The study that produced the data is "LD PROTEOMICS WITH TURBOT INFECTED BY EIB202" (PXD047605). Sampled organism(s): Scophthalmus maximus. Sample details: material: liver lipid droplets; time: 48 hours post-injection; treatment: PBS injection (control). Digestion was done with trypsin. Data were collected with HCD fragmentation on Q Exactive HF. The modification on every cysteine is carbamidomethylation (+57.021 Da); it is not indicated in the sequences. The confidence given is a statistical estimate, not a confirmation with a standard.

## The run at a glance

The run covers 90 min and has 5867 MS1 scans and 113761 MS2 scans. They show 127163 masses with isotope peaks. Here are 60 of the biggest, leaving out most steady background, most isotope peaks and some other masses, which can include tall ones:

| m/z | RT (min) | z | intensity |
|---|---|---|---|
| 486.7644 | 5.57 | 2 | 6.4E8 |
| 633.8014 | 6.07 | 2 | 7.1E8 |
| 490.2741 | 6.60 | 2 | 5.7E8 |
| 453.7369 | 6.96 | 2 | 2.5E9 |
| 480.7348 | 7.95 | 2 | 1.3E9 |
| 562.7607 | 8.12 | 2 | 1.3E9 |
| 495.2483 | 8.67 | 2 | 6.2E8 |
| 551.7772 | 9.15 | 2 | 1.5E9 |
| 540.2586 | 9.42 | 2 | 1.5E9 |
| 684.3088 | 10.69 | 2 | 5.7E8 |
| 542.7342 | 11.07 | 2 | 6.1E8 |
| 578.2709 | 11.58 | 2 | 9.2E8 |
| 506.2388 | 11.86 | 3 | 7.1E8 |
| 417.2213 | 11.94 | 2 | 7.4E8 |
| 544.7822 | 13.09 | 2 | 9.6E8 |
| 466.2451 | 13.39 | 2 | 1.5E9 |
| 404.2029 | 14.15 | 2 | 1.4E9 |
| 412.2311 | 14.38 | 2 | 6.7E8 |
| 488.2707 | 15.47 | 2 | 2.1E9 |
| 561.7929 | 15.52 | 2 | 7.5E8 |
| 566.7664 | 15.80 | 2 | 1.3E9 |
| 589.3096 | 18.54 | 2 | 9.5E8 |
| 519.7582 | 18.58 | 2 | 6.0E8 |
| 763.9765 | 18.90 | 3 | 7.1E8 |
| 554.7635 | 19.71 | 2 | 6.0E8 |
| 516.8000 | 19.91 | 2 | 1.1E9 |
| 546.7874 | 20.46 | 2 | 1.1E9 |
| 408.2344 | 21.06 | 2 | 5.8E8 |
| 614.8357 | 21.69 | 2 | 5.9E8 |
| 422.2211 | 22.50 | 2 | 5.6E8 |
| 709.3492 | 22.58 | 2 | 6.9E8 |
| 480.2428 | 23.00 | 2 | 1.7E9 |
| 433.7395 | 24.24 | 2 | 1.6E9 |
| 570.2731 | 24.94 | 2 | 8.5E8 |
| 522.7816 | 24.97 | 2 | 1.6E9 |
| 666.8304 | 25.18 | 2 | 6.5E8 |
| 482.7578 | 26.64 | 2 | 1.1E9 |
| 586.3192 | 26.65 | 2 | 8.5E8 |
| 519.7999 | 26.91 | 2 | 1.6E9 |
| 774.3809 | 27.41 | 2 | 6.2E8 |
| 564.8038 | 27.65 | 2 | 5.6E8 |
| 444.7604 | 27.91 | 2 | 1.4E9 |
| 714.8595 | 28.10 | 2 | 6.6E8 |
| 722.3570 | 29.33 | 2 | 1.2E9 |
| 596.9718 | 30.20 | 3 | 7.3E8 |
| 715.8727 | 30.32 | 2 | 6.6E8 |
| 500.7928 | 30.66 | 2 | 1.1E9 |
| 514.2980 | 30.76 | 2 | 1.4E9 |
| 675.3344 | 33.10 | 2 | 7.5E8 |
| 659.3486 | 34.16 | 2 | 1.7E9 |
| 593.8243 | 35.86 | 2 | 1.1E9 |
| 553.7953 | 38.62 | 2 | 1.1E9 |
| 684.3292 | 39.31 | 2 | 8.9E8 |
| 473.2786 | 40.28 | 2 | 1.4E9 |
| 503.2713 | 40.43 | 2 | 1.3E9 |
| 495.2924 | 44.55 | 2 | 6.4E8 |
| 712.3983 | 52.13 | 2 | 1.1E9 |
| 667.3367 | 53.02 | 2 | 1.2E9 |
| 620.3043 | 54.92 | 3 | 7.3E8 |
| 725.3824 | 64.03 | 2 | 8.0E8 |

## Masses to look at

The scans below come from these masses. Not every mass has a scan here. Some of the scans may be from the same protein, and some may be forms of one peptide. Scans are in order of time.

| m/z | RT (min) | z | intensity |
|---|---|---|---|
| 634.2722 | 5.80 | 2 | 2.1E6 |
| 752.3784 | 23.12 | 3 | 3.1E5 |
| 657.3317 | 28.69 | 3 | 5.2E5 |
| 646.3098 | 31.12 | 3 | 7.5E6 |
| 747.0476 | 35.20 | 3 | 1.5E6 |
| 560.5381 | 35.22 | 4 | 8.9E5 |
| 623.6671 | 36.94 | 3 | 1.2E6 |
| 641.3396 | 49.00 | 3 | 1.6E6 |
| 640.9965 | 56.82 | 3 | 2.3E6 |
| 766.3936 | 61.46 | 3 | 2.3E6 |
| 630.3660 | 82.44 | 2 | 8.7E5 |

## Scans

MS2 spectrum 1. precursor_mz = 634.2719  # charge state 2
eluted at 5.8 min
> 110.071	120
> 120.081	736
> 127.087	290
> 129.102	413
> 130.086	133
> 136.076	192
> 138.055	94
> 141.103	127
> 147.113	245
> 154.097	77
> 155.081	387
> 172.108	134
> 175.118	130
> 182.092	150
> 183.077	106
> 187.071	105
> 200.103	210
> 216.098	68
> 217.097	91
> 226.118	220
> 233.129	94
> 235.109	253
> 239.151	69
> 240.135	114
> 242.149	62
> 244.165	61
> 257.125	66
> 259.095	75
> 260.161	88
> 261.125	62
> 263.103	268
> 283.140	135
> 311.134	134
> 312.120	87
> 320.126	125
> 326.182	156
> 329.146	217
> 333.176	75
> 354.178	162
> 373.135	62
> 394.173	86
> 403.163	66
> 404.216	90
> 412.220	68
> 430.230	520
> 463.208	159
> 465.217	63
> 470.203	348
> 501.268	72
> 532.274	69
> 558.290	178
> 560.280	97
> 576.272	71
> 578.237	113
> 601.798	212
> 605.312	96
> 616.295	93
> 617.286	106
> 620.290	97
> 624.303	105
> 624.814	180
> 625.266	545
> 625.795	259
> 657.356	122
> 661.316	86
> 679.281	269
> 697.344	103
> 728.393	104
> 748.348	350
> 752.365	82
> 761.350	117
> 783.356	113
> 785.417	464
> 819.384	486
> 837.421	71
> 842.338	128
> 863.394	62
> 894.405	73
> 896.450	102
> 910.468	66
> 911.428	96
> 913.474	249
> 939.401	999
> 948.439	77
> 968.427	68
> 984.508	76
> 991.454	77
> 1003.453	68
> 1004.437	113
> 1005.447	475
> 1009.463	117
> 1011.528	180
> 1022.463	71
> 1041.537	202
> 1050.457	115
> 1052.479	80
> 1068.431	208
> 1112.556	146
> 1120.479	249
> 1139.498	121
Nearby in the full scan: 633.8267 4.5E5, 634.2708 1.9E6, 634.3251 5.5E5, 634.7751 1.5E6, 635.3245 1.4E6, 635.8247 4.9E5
Peak assignments:
147.113	y(1)
333.176	y(3)
404.216	y(4)
532.274	y(5)
661.316	y(6)
748.348	y(7)
819.384	y(8)
948.439	y(9)
1005.447	y(10)
1120.479	y(11)
263.103	b(2)
320.126	b(3)
129.102	y(1)-H2O
130.086	y(1)-NH3
235.109	a(2)
625.266	p-H2O^2+
373.135	int DGEA
120.081	immonium F
Leading candidate: FDGEASEQAADK (probable)
Protein: Monocarboxylate transporter 1 (F2P81_011298, A0A6A4SL98)
Apparently also in the isolation window: QAEPYTDQCR (2+), giving y(1) 175.118, b(2) 200.103, b(3) 329.146, y(3) 463.208, y(4) 578.237, y(5) 679.281, y(7) 939.401

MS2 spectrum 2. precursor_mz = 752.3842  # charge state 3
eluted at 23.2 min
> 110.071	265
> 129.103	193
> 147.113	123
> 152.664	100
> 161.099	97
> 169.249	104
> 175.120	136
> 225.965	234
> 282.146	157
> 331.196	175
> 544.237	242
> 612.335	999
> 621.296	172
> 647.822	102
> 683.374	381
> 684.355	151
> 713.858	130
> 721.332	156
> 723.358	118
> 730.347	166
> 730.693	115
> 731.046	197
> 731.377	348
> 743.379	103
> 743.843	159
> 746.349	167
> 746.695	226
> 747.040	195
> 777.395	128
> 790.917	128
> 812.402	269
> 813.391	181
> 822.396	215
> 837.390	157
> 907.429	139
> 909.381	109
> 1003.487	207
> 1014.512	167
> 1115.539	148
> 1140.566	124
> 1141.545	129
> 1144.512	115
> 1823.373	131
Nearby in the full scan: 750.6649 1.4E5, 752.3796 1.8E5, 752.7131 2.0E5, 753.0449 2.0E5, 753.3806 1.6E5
Peak assignments:
147.113	y(1)
331.196	y(3)
612.335	y(6)
683.374	y(7)
1014.512	y(10)
544.237	b(4)
1140.566	b(9)
621.296	b(10)^2+
730.347	b(12)^2+
822.396	b(14)^2+
129.103	y(1)-H2O
647.822	b(11)-H2O^2+
721.332	b(12)-H2O^2+
813.391	b(14)-H2O^2+
731.046	p-CH4SO^3+
746.695	p-NH3^3+
282.146	int PPS
731.377	p-CH4SO^3+ iso1
Leading candidate: EREEPKEELTAM[+15.9949]LAPPSPSK (probable)
Protein: Monocarboxylate transporter 1 (F2P81_011298, A0A6A4SL98)

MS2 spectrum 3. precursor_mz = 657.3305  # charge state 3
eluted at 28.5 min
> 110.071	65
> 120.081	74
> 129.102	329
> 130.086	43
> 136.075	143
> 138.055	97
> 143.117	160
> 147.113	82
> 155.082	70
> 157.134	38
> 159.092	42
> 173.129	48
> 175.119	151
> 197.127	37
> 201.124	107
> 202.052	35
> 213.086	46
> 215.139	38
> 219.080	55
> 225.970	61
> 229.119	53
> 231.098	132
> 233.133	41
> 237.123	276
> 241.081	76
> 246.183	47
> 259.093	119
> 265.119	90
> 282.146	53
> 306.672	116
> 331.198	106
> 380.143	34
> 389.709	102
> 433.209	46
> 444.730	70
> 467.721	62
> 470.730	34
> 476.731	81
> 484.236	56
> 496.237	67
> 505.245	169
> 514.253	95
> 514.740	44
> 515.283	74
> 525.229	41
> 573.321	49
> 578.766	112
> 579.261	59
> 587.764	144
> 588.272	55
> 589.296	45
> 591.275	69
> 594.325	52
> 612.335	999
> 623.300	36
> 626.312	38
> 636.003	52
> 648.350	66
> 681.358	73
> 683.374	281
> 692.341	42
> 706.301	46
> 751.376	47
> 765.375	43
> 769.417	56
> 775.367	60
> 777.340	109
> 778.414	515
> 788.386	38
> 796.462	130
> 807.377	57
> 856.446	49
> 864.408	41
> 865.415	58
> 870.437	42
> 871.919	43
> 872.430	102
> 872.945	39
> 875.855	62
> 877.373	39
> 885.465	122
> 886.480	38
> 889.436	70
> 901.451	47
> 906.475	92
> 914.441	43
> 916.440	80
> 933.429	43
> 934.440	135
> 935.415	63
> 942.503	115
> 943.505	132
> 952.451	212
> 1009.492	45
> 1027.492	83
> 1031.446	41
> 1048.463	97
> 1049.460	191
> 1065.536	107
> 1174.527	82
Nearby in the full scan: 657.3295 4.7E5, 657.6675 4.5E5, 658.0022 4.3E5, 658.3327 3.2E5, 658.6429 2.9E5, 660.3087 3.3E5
Relative to scan 2, this peptide measures about 285.16 Da lighter. Shared peaks include that scan's y(1), y(3), y(6) and y(7). Shifted by that mass, divided by the ion's charge: that scan's b(12)^2+ to 587.764 (b(10)^2+ here).
Peak assignments:
147.113	y(1)
331.198	y(3)
515.283	y(5)
612.335	y(6)
306.672	y(6)^2+
683.374	y(7)
796.462	y(8)
943.505	y(9)
856.446	y(16)^2+
259.093	b(2)
484.236	b(4)
1027.492	b(9)
514.253	b(9)^2+
1174.527	b(10)
587.764	b(10)^2+
129.102	y(1)-H2O
130.086	y(1)-NH3
594.325	y(6)-H2O
241.081	b(2)-H2O
1009.492	b(9)-H2O
505.245	b(9)-H2O^2+
578.766	b(10)-H2O^2+
579.261	b(10)-NH3^2+
231.098	a(2)
636.003	p-CH4SO^3+
282.146	int PPS
433.209	int LTAM[+15.9949]
Leading candidate: EEPKEELTAM[+15.9949]LAPPSPSK (confident)
Protein: Monocarboxylate transporter 1 (F2P81_011298, A0A6A4SL98)

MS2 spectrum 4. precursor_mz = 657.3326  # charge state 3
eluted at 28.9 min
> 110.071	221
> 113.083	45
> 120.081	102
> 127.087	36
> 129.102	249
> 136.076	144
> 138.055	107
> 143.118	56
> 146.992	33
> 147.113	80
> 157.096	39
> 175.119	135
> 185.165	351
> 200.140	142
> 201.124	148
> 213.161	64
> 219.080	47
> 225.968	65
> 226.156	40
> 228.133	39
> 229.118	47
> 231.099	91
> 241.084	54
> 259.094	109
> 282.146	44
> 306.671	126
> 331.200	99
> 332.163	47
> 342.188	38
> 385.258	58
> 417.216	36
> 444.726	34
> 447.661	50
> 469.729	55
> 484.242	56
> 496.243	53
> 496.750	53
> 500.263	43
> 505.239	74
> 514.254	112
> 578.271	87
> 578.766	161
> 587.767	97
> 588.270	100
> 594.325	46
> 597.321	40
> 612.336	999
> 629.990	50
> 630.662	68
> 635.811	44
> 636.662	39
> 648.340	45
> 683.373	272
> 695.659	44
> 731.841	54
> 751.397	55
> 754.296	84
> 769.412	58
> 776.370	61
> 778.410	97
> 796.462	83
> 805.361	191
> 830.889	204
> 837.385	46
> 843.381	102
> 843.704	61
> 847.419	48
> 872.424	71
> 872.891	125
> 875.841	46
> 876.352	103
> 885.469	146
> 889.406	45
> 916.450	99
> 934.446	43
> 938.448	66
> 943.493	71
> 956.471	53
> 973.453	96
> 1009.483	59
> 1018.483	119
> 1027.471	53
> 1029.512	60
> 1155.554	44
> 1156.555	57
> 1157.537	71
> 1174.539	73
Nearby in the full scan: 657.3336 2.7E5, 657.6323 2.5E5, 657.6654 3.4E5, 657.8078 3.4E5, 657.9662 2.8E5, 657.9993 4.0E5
The same precursor as scan 3 and at about the same time. The peaks in common include scan 3's b(10)^2+, y(1), y(3), y(6), y(6)^2+, y(7), y(8) and y(9).
Peak assignments:
147.113	y(1)
331.200	y(3)
612.336	y(6)
306.671	y(6)^2+
683.373	y(7)
342.188	y(7)^2+
796.462	y(8)
943.493	y(9)
259.094	b(2)
484.242	b(4)
956.471	b(8)
514.254	b(9)^2+
1174.539	b(10)
587.767	b(10)^2+
129.102	y(1)-H2O
157.096	y(3)-H2O^2+
594.325	y(6)-H2O
241.084	b(2)-H2O
938.448	b(8)-H2O
469.729	b(8)-H2O^2+
1009.483	b(9)-H2O
505.239	b(9)-H2O^2+
578.766	b(10)-H2O^2+
231.099	a(2)
282.146	int PPS
332.163	int AM[+15.9949]L
588.270	b(10)^2+ iso1
Leading candidate: EEPKEELTAM[+15.9949]LAPPSPSK (confident)
Protein: Monocarboxylate transporter 1 (F2P81_011298, A0A6A4SL98)

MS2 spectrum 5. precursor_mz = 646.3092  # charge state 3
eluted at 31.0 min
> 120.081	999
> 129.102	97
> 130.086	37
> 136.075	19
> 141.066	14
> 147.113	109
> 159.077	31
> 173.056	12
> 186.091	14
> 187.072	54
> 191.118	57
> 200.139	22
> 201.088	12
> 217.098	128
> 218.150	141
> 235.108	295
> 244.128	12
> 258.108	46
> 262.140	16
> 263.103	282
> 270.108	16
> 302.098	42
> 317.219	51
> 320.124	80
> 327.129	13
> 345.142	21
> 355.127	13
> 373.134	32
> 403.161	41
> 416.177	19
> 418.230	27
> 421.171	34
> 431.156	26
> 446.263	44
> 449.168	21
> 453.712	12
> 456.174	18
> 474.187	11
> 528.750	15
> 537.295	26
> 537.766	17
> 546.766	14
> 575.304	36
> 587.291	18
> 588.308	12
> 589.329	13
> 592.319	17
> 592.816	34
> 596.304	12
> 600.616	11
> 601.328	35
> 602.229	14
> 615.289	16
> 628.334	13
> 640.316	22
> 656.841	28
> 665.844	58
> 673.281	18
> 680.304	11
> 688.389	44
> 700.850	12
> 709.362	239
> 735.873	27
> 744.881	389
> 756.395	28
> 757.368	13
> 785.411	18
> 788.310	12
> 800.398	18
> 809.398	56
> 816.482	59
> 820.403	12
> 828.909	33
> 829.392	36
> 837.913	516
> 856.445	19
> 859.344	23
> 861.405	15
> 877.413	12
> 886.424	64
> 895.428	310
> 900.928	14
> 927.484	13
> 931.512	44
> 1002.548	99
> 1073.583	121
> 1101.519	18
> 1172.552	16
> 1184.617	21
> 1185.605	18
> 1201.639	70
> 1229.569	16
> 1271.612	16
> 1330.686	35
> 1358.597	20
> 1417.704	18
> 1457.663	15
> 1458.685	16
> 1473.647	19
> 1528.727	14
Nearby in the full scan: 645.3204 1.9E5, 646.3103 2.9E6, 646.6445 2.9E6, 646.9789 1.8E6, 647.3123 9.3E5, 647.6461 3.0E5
Against scan 1, the neutral mass is about 669.38 Da heavier. Shared peaks include that scan's b(2), b(3) and y(1). Moved by the same mass: that scan's y(3) to 1002.548 (y(9) here), y(4) to 1073.583 (y(10) here), y(5) to 1201.639 (y(11) here), y(6) to 1330.686 (y(12) here), y(7) to 1417.704 (y(13) here).
Peak assignments:
147.113	y(1)
218.150	y(2)
317.219	y(3)
446.263	y(4)
575.304	y(5)
688.389	y(6)
816.482	y(7)
931.512	y(8)
1002.548	y(9)
1073.583	y(10)
537.295	y(10)^2+
1201.639	y(11)
601.328	y(11)^2+
1330.686	y(12)
665.844	y(12)^2+
1417.704	y(13)
709.362	y(13)^2+
744.881	y(14)^2+
809.398	y(15)^2+
837.913	y(16)^2+
895.428	y(17)^2+
263.103	b(2)
320.124	b(3)
449.168	b(4)
129.102	y(1)-H2O
130.086	y(1)-NH3
200.139	y(2)-H2O
1184.617	y(11)-NH3
592.319	y(11)-H2O^2+
592.816	y(11)-NH3^2+
656.841	y(12)-H2O^2+
700.850	y(13)-NH3^2+
735.873	y(14)-H2O^2+
800.398	y(15)-H2O^2+
828.909	y(16)-H2O^2+
829.392	y(16)-NH3^2+
886.424	y(17)-H2O^2+
431.156	b(4)-H2O
1473.647	b(14)-H2O
235.108	a(2)
421.171	a(4)
141.066	int AS-H2O
159.077	int AS
173.056	int DG
187.072	int GE
201.088	int EA
244.128	int DK
258.108	int EQ
302.098	int DGE
327.129	int SEQ-H2O
345.142	int SEQ
373.134	int DGEA
416.177	int ASEQ
120.081	immonium F
Leading candidate: FDGEASEQAADKLEEVAK (confident)
Protein: Monocarboxylate transporter 1 (F2P81_011298, A0A6A4SL98)

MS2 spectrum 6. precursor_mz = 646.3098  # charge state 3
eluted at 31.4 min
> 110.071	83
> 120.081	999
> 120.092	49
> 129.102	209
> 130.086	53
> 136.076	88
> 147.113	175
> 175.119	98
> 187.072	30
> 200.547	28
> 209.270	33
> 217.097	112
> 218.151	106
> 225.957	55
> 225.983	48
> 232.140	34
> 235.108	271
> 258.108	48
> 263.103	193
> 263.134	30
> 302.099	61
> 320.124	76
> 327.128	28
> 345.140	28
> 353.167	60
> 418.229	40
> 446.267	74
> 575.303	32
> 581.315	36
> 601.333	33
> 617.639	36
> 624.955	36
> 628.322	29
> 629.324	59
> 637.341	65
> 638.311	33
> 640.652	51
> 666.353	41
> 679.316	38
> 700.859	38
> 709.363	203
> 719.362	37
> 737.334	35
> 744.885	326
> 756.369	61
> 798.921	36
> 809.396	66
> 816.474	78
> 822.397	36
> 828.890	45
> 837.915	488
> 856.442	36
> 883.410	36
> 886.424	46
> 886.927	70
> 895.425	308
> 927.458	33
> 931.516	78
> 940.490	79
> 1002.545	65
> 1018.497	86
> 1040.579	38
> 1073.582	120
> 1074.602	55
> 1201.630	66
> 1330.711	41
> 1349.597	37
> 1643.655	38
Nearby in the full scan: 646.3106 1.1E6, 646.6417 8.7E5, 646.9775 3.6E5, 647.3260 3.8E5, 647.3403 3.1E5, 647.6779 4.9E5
Same precursor as scan 5 and at about the same time. The peaks in common include scan 5's y(11), y(11)^2+, y(12), y(13)^2+, y(14)^2+, y(15)^2+, y(16)^2+ and y(17)^2+.
Peak assignments:
147.113	y(1)
218.151	y(2)
446.267	y(4)
575.303	y(5)
816.474	y(7)
931.516	y(8)
1002.545	y(9)
1073.582	y(10)
1201.630	y(11)
601.333	y(11)^2+
1330.711	y(12)
709.363	y(13)^2+
744.885	y(14)^2+
809.396	y(15)^2+
837.915	y(16)^2+
895.425	y(17)^2+
263.103	b(2)
320.124	b(3)
129.102	y(1)-H2O
130.086	y(1)-NH3
700.859	y(13)-NH3^2+
886.424	y(17)-H2O^2+
886.927	y(17)-NH3^2+
737.334	b(14)-H2O^2+
235.108	a(2)
187.072	int GE
258.108	int EQ
302.099	int DGE
327.128	int SEQ-H2O
345.140	int SEQ
120.081	immonium F
Leading candidate: FDGEASEQAADKLEEVAK (confident)
Protein: Monocarboxylate transporter 1 (F2P81_011298, A0A6A4SL98)

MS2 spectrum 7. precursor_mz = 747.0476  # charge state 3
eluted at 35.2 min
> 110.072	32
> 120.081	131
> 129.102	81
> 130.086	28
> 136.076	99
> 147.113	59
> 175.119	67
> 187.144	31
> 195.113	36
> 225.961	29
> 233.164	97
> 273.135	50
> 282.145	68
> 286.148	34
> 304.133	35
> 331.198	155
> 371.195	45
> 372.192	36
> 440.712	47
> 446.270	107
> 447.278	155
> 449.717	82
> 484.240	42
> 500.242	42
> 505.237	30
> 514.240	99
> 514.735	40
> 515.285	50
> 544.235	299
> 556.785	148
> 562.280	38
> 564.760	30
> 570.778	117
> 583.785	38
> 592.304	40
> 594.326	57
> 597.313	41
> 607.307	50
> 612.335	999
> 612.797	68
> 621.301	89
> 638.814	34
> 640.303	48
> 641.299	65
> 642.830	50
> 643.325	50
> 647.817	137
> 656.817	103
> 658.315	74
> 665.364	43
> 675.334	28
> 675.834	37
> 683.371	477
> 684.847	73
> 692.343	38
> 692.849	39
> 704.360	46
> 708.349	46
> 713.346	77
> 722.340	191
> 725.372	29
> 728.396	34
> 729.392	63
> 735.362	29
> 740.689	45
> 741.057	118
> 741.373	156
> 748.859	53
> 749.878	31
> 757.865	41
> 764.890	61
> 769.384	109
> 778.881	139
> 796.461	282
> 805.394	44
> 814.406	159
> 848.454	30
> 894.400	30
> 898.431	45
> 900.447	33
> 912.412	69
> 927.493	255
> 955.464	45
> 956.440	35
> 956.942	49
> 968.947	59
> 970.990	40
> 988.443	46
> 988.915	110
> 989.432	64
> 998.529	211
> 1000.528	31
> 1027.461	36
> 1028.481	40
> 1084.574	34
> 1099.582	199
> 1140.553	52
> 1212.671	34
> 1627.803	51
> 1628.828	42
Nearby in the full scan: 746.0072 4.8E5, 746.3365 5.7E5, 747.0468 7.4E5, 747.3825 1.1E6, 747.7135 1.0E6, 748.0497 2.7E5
Compared with scan 2, this peptide measures about 16.01 Da lighter. Shared peaks include scan 2's b(4), b(9), b(10)^2+, y(1), y(3), y(6) and y(7). Shifted by that mass, divided by the ion's charge: that scan's b(12)^2+ to 722.340, b(14)^2+ to 814.406.
Peak assignments:
147.113	y(1)
331.198	y(3)
515.285	y(5)
612.335	y(6)
683.371	y(7)
796.461	y(8)
927.493	y(9)
998.529	y(10)
1099.582	y(11)
1212.671	y(12)
848.454	y(16)^2+
286.148	b(2)
544.235	b(4)
641.299	b(5)
769.384	b(6)
898.431	b(7)
449.717	b(7)^2+
1027.461	b(8)
514.240	b(8)^2+
1140.553	b(9)
570.778	b(9)^2+
621.301	b(10)^2+
656.817	b(11)^2+
722.340	b(12)^2+
778.881	b(13)^2+
1627.803	b(14)
814.406	b(14)^2+
129.102	y(1)-H2O
130.086	y(1)-NH3
594.326	y(6)-H2O
665.364	y(7)-H2O
440.712	b(7)-H2O^2+
505.237	b(8)-H2O^2+
612.797	b(10)-NH3^2+
647.817	b(11)-H2O^2+
713.346	b(12)-H2O^2+
805.394	b(14)-H2O^2+
741.057	p-H2O^3+
741.373	p-NH3^3+
195.113	int PP
282.145	int PPS
304.133	int TAM
484.240	int EEPK
Leading candidate: EREEPKEELTAMLAPPSPSK (confident)
Protein: Monocarboxylate transporter 1 (F2P81_011298, A0A6A4SL98)

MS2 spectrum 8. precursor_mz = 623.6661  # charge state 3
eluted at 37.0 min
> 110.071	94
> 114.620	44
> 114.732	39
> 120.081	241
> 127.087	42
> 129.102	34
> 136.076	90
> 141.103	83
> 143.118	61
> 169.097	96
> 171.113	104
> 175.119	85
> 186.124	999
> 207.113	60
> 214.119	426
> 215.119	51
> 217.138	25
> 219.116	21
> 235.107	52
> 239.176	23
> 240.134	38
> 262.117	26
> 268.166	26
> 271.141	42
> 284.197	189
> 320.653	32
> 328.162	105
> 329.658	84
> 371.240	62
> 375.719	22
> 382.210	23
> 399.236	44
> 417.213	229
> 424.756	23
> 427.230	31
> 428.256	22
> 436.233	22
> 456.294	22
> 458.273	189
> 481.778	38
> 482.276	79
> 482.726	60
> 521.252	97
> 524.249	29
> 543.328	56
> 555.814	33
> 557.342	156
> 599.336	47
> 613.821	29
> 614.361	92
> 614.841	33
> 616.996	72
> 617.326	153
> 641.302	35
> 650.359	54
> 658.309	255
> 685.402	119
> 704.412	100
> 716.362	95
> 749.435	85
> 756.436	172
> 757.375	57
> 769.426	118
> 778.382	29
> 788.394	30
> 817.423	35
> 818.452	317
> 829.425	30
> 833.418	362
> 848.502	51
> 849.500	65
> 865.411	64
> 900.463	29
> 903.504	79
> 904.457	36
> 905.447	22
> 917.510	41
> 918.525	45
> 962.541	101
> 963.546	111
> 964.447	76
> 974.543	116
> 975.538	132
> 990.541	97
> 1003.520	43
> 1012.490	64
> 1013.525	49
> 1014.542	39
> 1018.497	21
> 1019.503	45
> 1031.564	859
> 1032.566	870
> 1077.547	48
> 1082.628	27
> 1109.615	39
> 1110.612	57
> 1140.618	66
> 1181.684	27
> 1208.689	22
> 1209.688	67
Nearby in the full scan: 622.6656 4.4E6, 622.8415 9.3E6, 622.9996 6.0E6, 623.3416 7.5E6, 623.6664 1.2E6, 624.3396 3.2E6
Peak assignments: no ion series assigned
Leading candidate: unidentified
Several fragments fit a peptide of similar m/z: NVGGVNFVSPVR (2+), giving y(1) 175.119, b(2) 214.119, b(3) 271.141, b(4) 328.162, y(3) 371.240, b(5) 427.230, y(4) 458.273, y(5) 557.342, y(6) 704.412, y(7) 818.452, y(9) 974.543, y(10) 1031.564

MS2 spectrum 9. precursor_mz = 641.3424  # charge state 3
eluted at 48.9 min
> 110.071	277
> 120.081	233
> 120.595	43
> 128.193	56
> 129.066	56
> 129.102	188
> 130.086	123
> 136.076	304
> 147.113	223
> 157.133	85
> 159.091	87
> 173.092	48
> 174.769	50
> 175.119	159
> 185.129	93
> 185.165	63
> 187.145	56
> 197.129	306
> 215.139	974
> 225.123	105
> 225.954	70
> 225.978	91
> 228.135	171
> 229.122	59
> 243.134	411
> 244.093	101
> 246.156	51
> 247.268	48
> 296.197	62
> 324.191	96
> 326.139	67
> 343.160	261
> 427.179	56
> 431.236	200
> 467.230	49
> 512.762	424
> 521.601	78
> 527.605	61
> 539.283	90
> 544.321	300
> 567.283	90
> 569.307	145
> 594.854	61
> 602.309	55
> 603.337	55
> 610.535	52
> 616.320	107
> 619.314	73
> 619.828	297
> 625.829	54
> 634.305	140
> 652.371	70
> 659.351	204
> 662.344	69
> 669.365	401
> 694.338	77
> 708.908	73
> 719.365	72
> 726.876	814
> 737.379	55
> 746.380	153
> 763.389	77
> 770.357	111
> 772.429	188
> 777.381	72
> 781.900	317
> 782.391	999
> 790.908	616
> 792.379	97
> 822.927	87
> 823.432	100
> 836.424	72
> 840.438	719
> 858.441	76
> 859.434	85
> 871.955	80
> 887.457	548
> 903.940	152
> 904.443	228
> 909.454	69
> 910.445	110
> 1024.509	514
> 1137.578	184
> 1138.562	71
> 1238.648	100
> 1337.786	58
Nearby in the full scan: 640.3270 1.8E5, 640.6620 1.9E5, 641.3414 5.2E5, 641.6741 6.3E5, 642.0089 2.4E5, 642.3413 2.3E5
Peak assignments:
175.119	y(1)
246.156	y(2)
431.236	y(4)
544.321	y(5)
659.351	y(6)
772.429	y(7)
887.457	y(8)
1024.509	y(9)
512.762	y(9)^2+
569.307	y(10)^2+
1238.648	y(11)
619.828	y(11)^2+
669.365	y(12)^2+
726.876	y(13)^2+
790.908	y(14)^2+
527.605	y(14)^3+
840.438	y(15)^2+
243.134	b(2)
746.380	b(13)^2+
781.900	b(14)^2+
782.391	y(14)-NH3^2+
225.123	b(2)-H2O
324.191	b(3)-H2O
567.283	b(5)-H2O
737.379	b(13)-H2O^2+
215.139	a(2)
157.133	int IA-CO
185.129	int IA
228.135	int VQ
244.093	int QD
343.160	int VQD
110.071	immonium H
Leading candidate: EIVQDVTLHDLDIANAR (probable)
Protein: RuvB-like helicase (RUVBL1, A0A2U9BG21)

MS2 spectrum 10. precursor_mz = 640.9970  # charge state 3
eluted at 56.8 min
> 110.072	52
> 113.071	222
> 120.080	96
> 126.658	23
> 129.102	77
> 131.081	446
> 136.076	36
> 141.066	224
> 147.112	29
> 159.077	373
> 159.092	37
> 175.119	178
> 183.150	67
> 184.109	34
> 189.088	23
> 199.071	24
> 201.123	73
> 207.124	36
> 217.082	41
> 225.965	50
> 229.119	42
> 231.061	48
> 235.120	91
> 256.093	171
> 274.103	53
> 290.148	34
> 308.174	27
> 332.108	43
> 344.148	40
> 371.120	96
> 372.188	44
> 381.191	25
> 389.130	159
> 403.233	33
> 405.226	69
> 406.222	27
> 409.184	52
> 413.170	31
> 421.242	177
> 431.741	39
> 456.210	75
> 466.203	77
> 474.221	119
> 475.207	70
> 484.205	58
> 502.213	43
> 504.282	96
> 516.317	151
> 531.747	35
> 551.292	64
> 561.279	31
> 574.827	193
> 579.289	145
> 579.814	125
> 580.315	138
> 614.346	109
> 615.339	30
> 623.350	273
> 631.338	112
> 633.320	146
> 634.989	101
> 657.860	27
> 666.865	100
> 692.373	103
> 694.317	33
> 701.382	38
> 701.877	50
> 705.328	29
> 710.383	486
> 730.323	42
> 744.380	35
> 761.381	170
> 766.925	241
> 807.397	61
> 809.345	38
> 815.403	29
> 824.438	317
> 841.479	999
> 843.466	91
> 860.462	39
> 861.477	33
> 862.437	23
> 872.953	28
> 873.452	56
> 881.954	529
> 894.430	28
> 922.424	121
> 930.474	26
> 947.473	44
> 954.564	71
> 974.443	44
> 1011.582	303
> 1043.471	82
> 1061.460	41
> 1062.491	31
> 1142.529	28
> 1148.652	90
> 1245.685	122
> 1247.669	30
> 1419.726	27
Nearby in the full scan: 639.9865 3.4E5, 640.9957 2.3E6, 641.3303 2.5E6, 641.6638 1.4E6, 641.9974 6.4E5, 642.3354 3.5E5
Peak assignments:
175.119	y(1)
290.148	y(2)
403.233	y(3)
516.317	y(4)
631.338	y(5)
841.479	y(7)
421.242	y(7)^2+
954.564	y(8)
1011.582	y(9)
1148.652	y(10)
574.827	y(10)^2+
1245.685	y(11)
623.350	y(11)^2+
666.865	y(12)^2+
710.383	y(13)^2+
766.925	y(14)^2+
824.438	y(15)^2+
881.954	y(16)^2+
159.077	b(2)
274.103	b(3)
389.130	b(4)
502.213	b(5)
484.205	b(10)^2+
614.346	y(11)-H2O^2+
657.860	y(12)-H2O^2+
701.382	y(13)-H2O^2+
701.877	y(13)-NH3^2+
872.953	y(16)-H2O^2+
141.066	b(2)-H2O
256.093	b(3)-H2O
371.120	b(4)-H2O
475.207	b(10)-H2O^2+
1062.491	b(11)-H2O
531.747	b(11)-H2O^2+
131.081	a(2)
474.221	a(5)
634.989	p-H2O^3+
189.088	int TD-CO
199.071	int TD-H2O
201.123	int IS
207.124	int PH-CO
217.082	int TD
229.119	int DI
231.061	int DD
235.120	int PH
308.174	int HGI
332.108	int TDD
405.226	int PHGI
409.184	int SSPH
110.072	immonium H
873.452	y(16)-H2O^2+ iso1
Leading candidate: GTDDISSPHGIPLDLLDR (confident)
Protein: RuvB-like helicase (RUVBL1, A0A2U9BG21)

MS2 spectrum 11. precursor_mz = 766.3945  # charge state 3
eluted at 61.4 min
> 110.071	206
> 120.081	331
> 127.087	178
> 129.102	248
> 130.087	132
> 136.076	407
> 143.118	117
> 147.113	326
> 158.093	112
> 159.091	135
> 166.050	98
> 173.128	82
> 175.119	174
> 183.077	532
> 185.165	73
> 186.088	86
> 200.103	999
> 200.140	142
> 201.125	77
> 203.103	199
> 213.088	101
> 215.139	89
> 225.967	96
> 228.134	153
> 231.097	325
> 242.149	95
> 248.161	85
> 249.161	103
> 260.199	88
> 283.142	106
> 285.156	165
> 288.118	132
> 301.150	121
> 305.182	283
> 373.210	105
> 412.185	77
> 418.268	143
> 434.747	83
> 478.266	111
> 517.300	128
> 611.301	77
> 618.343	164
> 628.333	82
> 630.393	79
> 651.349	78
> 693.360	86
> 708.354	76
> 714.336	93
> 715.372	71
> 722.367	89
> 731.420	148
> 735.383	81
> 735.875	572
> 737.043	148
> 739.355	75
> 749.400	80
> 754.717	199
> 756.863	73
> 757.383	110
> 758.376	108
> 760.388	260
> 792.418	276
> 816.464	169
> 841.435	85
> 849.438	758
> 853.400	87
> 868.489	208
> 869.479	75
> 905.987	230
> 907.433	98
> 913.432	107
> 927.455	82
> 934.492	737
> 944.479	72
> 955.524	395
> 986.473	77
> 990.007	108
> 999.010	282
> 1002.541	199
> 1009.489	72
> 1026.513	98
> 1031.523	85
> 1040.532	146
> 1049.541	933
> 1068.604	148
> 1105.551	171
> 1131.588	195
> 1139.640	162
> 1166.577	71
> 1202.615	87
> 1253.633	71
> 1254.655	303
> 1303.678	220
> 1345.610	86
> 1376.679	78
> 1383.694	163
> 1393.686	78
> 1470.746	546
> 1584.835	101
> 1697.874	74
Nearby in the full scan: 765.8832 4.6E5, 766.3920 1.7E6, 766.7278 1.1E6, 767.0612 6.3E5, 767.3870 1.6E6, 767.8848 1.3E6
Peak assignments:
147.113	y(1)
248.161	y(2)
305.182	y(3)
418.268	y(4)
618.343	y(6)
731.420	y(7)
868.489	y(8)
434.747	y(8)^2+
955.524	y(9)
478.266	y(9)^2+
1068.604	y(10)
1139.640	y(11)
1254.655	y(12)
1383.694	y(13)
1470.746	y(14)
735.875	y(14)^2+
792.418	y(15)^2+
1697.874	y(16)
849.438	y(16)^2+
905.987	y(17)^2+
934.492	y(18)^2+
999.010	y(19)^2+
1049.541	y(20)^2+
200.103	b(2)
301.150	b(3)
714.336	b(7)
129.102	y(1)-H2O
130.087	y(1)-NH3
201.125	y(4)-NH3^2+
990.007	y(19)-H2O^2+
1040.532	y(20)-H2O^2+
183.077	b(2)-NH3
283.142	b(3)-H2O
412.185	b(4)-H2O
760.388	p-H2O^3+
200.140	int IN-CO
228.134	int IN
285.156	int GIN
288.118	int TEG
110.071	immonium H
Leading candidate: AQTEGINISEDALSHLAEIGTK (confident)
Protein: RuvB-like helicase (RUVBL1, A0A2U9BG21)
Apparently also in the isolation window: TETAEWWLQEIK (2+), giving b(2) 231.097, y(2) 260.199, y(4) 517.300, y(6) 816.464, y(7) 1002.541, y(8) 1131.588, y(9) 1202.615

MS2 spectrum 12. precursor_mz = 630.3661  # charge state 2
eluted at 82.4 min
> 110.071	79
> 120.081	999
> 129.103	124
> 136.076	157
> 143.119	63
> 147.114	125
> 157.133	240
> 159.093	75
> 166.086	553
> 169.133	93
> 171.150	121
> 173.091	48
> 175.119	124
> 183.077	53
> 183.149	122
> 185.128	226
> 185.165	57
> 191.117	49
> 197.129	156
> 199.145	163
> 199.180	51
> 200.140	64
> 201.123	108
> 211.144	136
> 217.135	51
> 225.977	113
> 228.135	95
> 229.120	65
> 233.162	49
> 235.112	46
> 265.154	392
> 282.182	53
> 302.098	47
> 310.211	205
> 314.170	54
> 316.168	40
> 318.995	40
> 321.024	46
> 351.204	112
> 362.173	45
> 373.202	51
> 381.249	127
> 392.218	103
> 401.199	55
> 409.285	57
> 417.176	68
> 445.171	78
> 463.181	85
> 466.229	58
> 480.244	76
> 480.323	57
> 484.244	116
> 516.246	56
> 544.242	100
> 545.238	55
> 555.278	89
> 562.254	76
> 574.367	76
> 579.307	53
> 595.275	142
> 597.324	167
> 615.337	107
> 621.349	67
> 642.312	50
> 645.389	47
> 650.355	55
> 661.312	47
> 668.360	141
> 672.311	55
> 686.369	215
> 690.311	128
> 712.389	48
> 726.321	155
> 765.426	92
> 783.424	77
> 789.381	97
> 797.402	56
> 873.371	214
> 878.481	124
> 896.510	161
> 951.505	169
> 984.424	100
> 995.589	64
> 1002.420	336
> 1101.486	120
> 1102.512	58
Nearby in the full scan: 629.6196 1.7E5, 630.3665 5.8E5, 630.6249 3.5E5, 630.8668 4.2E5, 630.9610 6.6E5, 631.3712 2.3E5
Peak assignments:
166.086	y(1)
265.154	y(2)
574.367	y(5)
645.389	y(6)
185.128	b(2)
314.170	b(3)
401.199	b(4)
615.337	b(6)
686.369	b(7)
783.424	b(8)
896.510	b(9)
995.589	b(10)
484.244	b(5)-H2O
597.324	b(6)-H2O
668.360	b(7)-H2O
765.426	b(8)-H2O
878.481	b(9)-H2O
157.133	a(2)
621.349	p-H2O^2+
282.182	int IAP
310.211	int PIV
381.249	int APIV
120.081	immonium F
Leading candidate: ALESTIAPIVVF (confident)
Protein: RuvB-like helicase (RUVBL1, A0A2U9BG21)

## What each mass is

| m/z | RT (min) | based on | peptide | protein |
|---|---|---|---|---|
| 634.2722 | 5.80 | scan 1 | FDGEASEQAADK | Monocarboxylate transporter 1 (A0A6A4SL98) |
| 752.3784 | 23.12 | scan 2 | EREEPKEELTAM[+15.9949]LAPPSPSK | Monocarboxylate transporter 1 (A0A6A4SL98) |
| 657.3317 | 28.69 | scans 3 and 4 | EEPKEELTAM[+15.9949]LAPPSPSK | Monocarboxylate transporter 1 (A0A6A4SL98) |
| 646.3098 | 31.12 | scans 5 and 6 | FDGEASEQAADKLEEVAK | Monocarboxylate transporter 1 (A0A6A4SL98) |
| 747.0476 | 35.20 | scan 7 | EREEPKEELTAMLAPPSPSK | Monocarboxylate transporter 1 (A0A6A4SL98) |
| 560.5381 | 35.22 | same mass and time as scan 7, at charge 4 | EREEPKEELTAMLAPPSPSK | Monocarboxylate transporter 1 (A0A6A4SL98) |
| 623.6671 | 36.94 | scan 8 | unlabelled | - |
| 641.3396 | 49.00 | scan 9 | EIVQDVTLHDLDIANAR | RUVBL1 |
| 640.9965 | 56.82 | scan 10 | GTDDISSPHGIPLDLLDR | RUVBL1 |
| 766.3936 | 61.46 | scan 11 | AQTEGINISEDALSHLAEIGTK | RUVBL1 |
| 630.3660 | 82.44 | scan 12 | ALESTIAPIVVF | RUVBL1 |

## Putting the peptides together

- Scans 1, 2, 3, 4, 5, 6 and 7: 4 peptides of Monocarboxylate transporter 1 (F2P81_011298, A0A6A4SL98). These scans cover residues 497-534 of its 540 residues.
- Scans 9, 10, 11 and 12: 4 peptides of RuvB-like helicase (RUVBL1, A0A2U9BG21). These scans cover residues 233-249, 318-329, 340-357 and 379-400 of its 456 residues.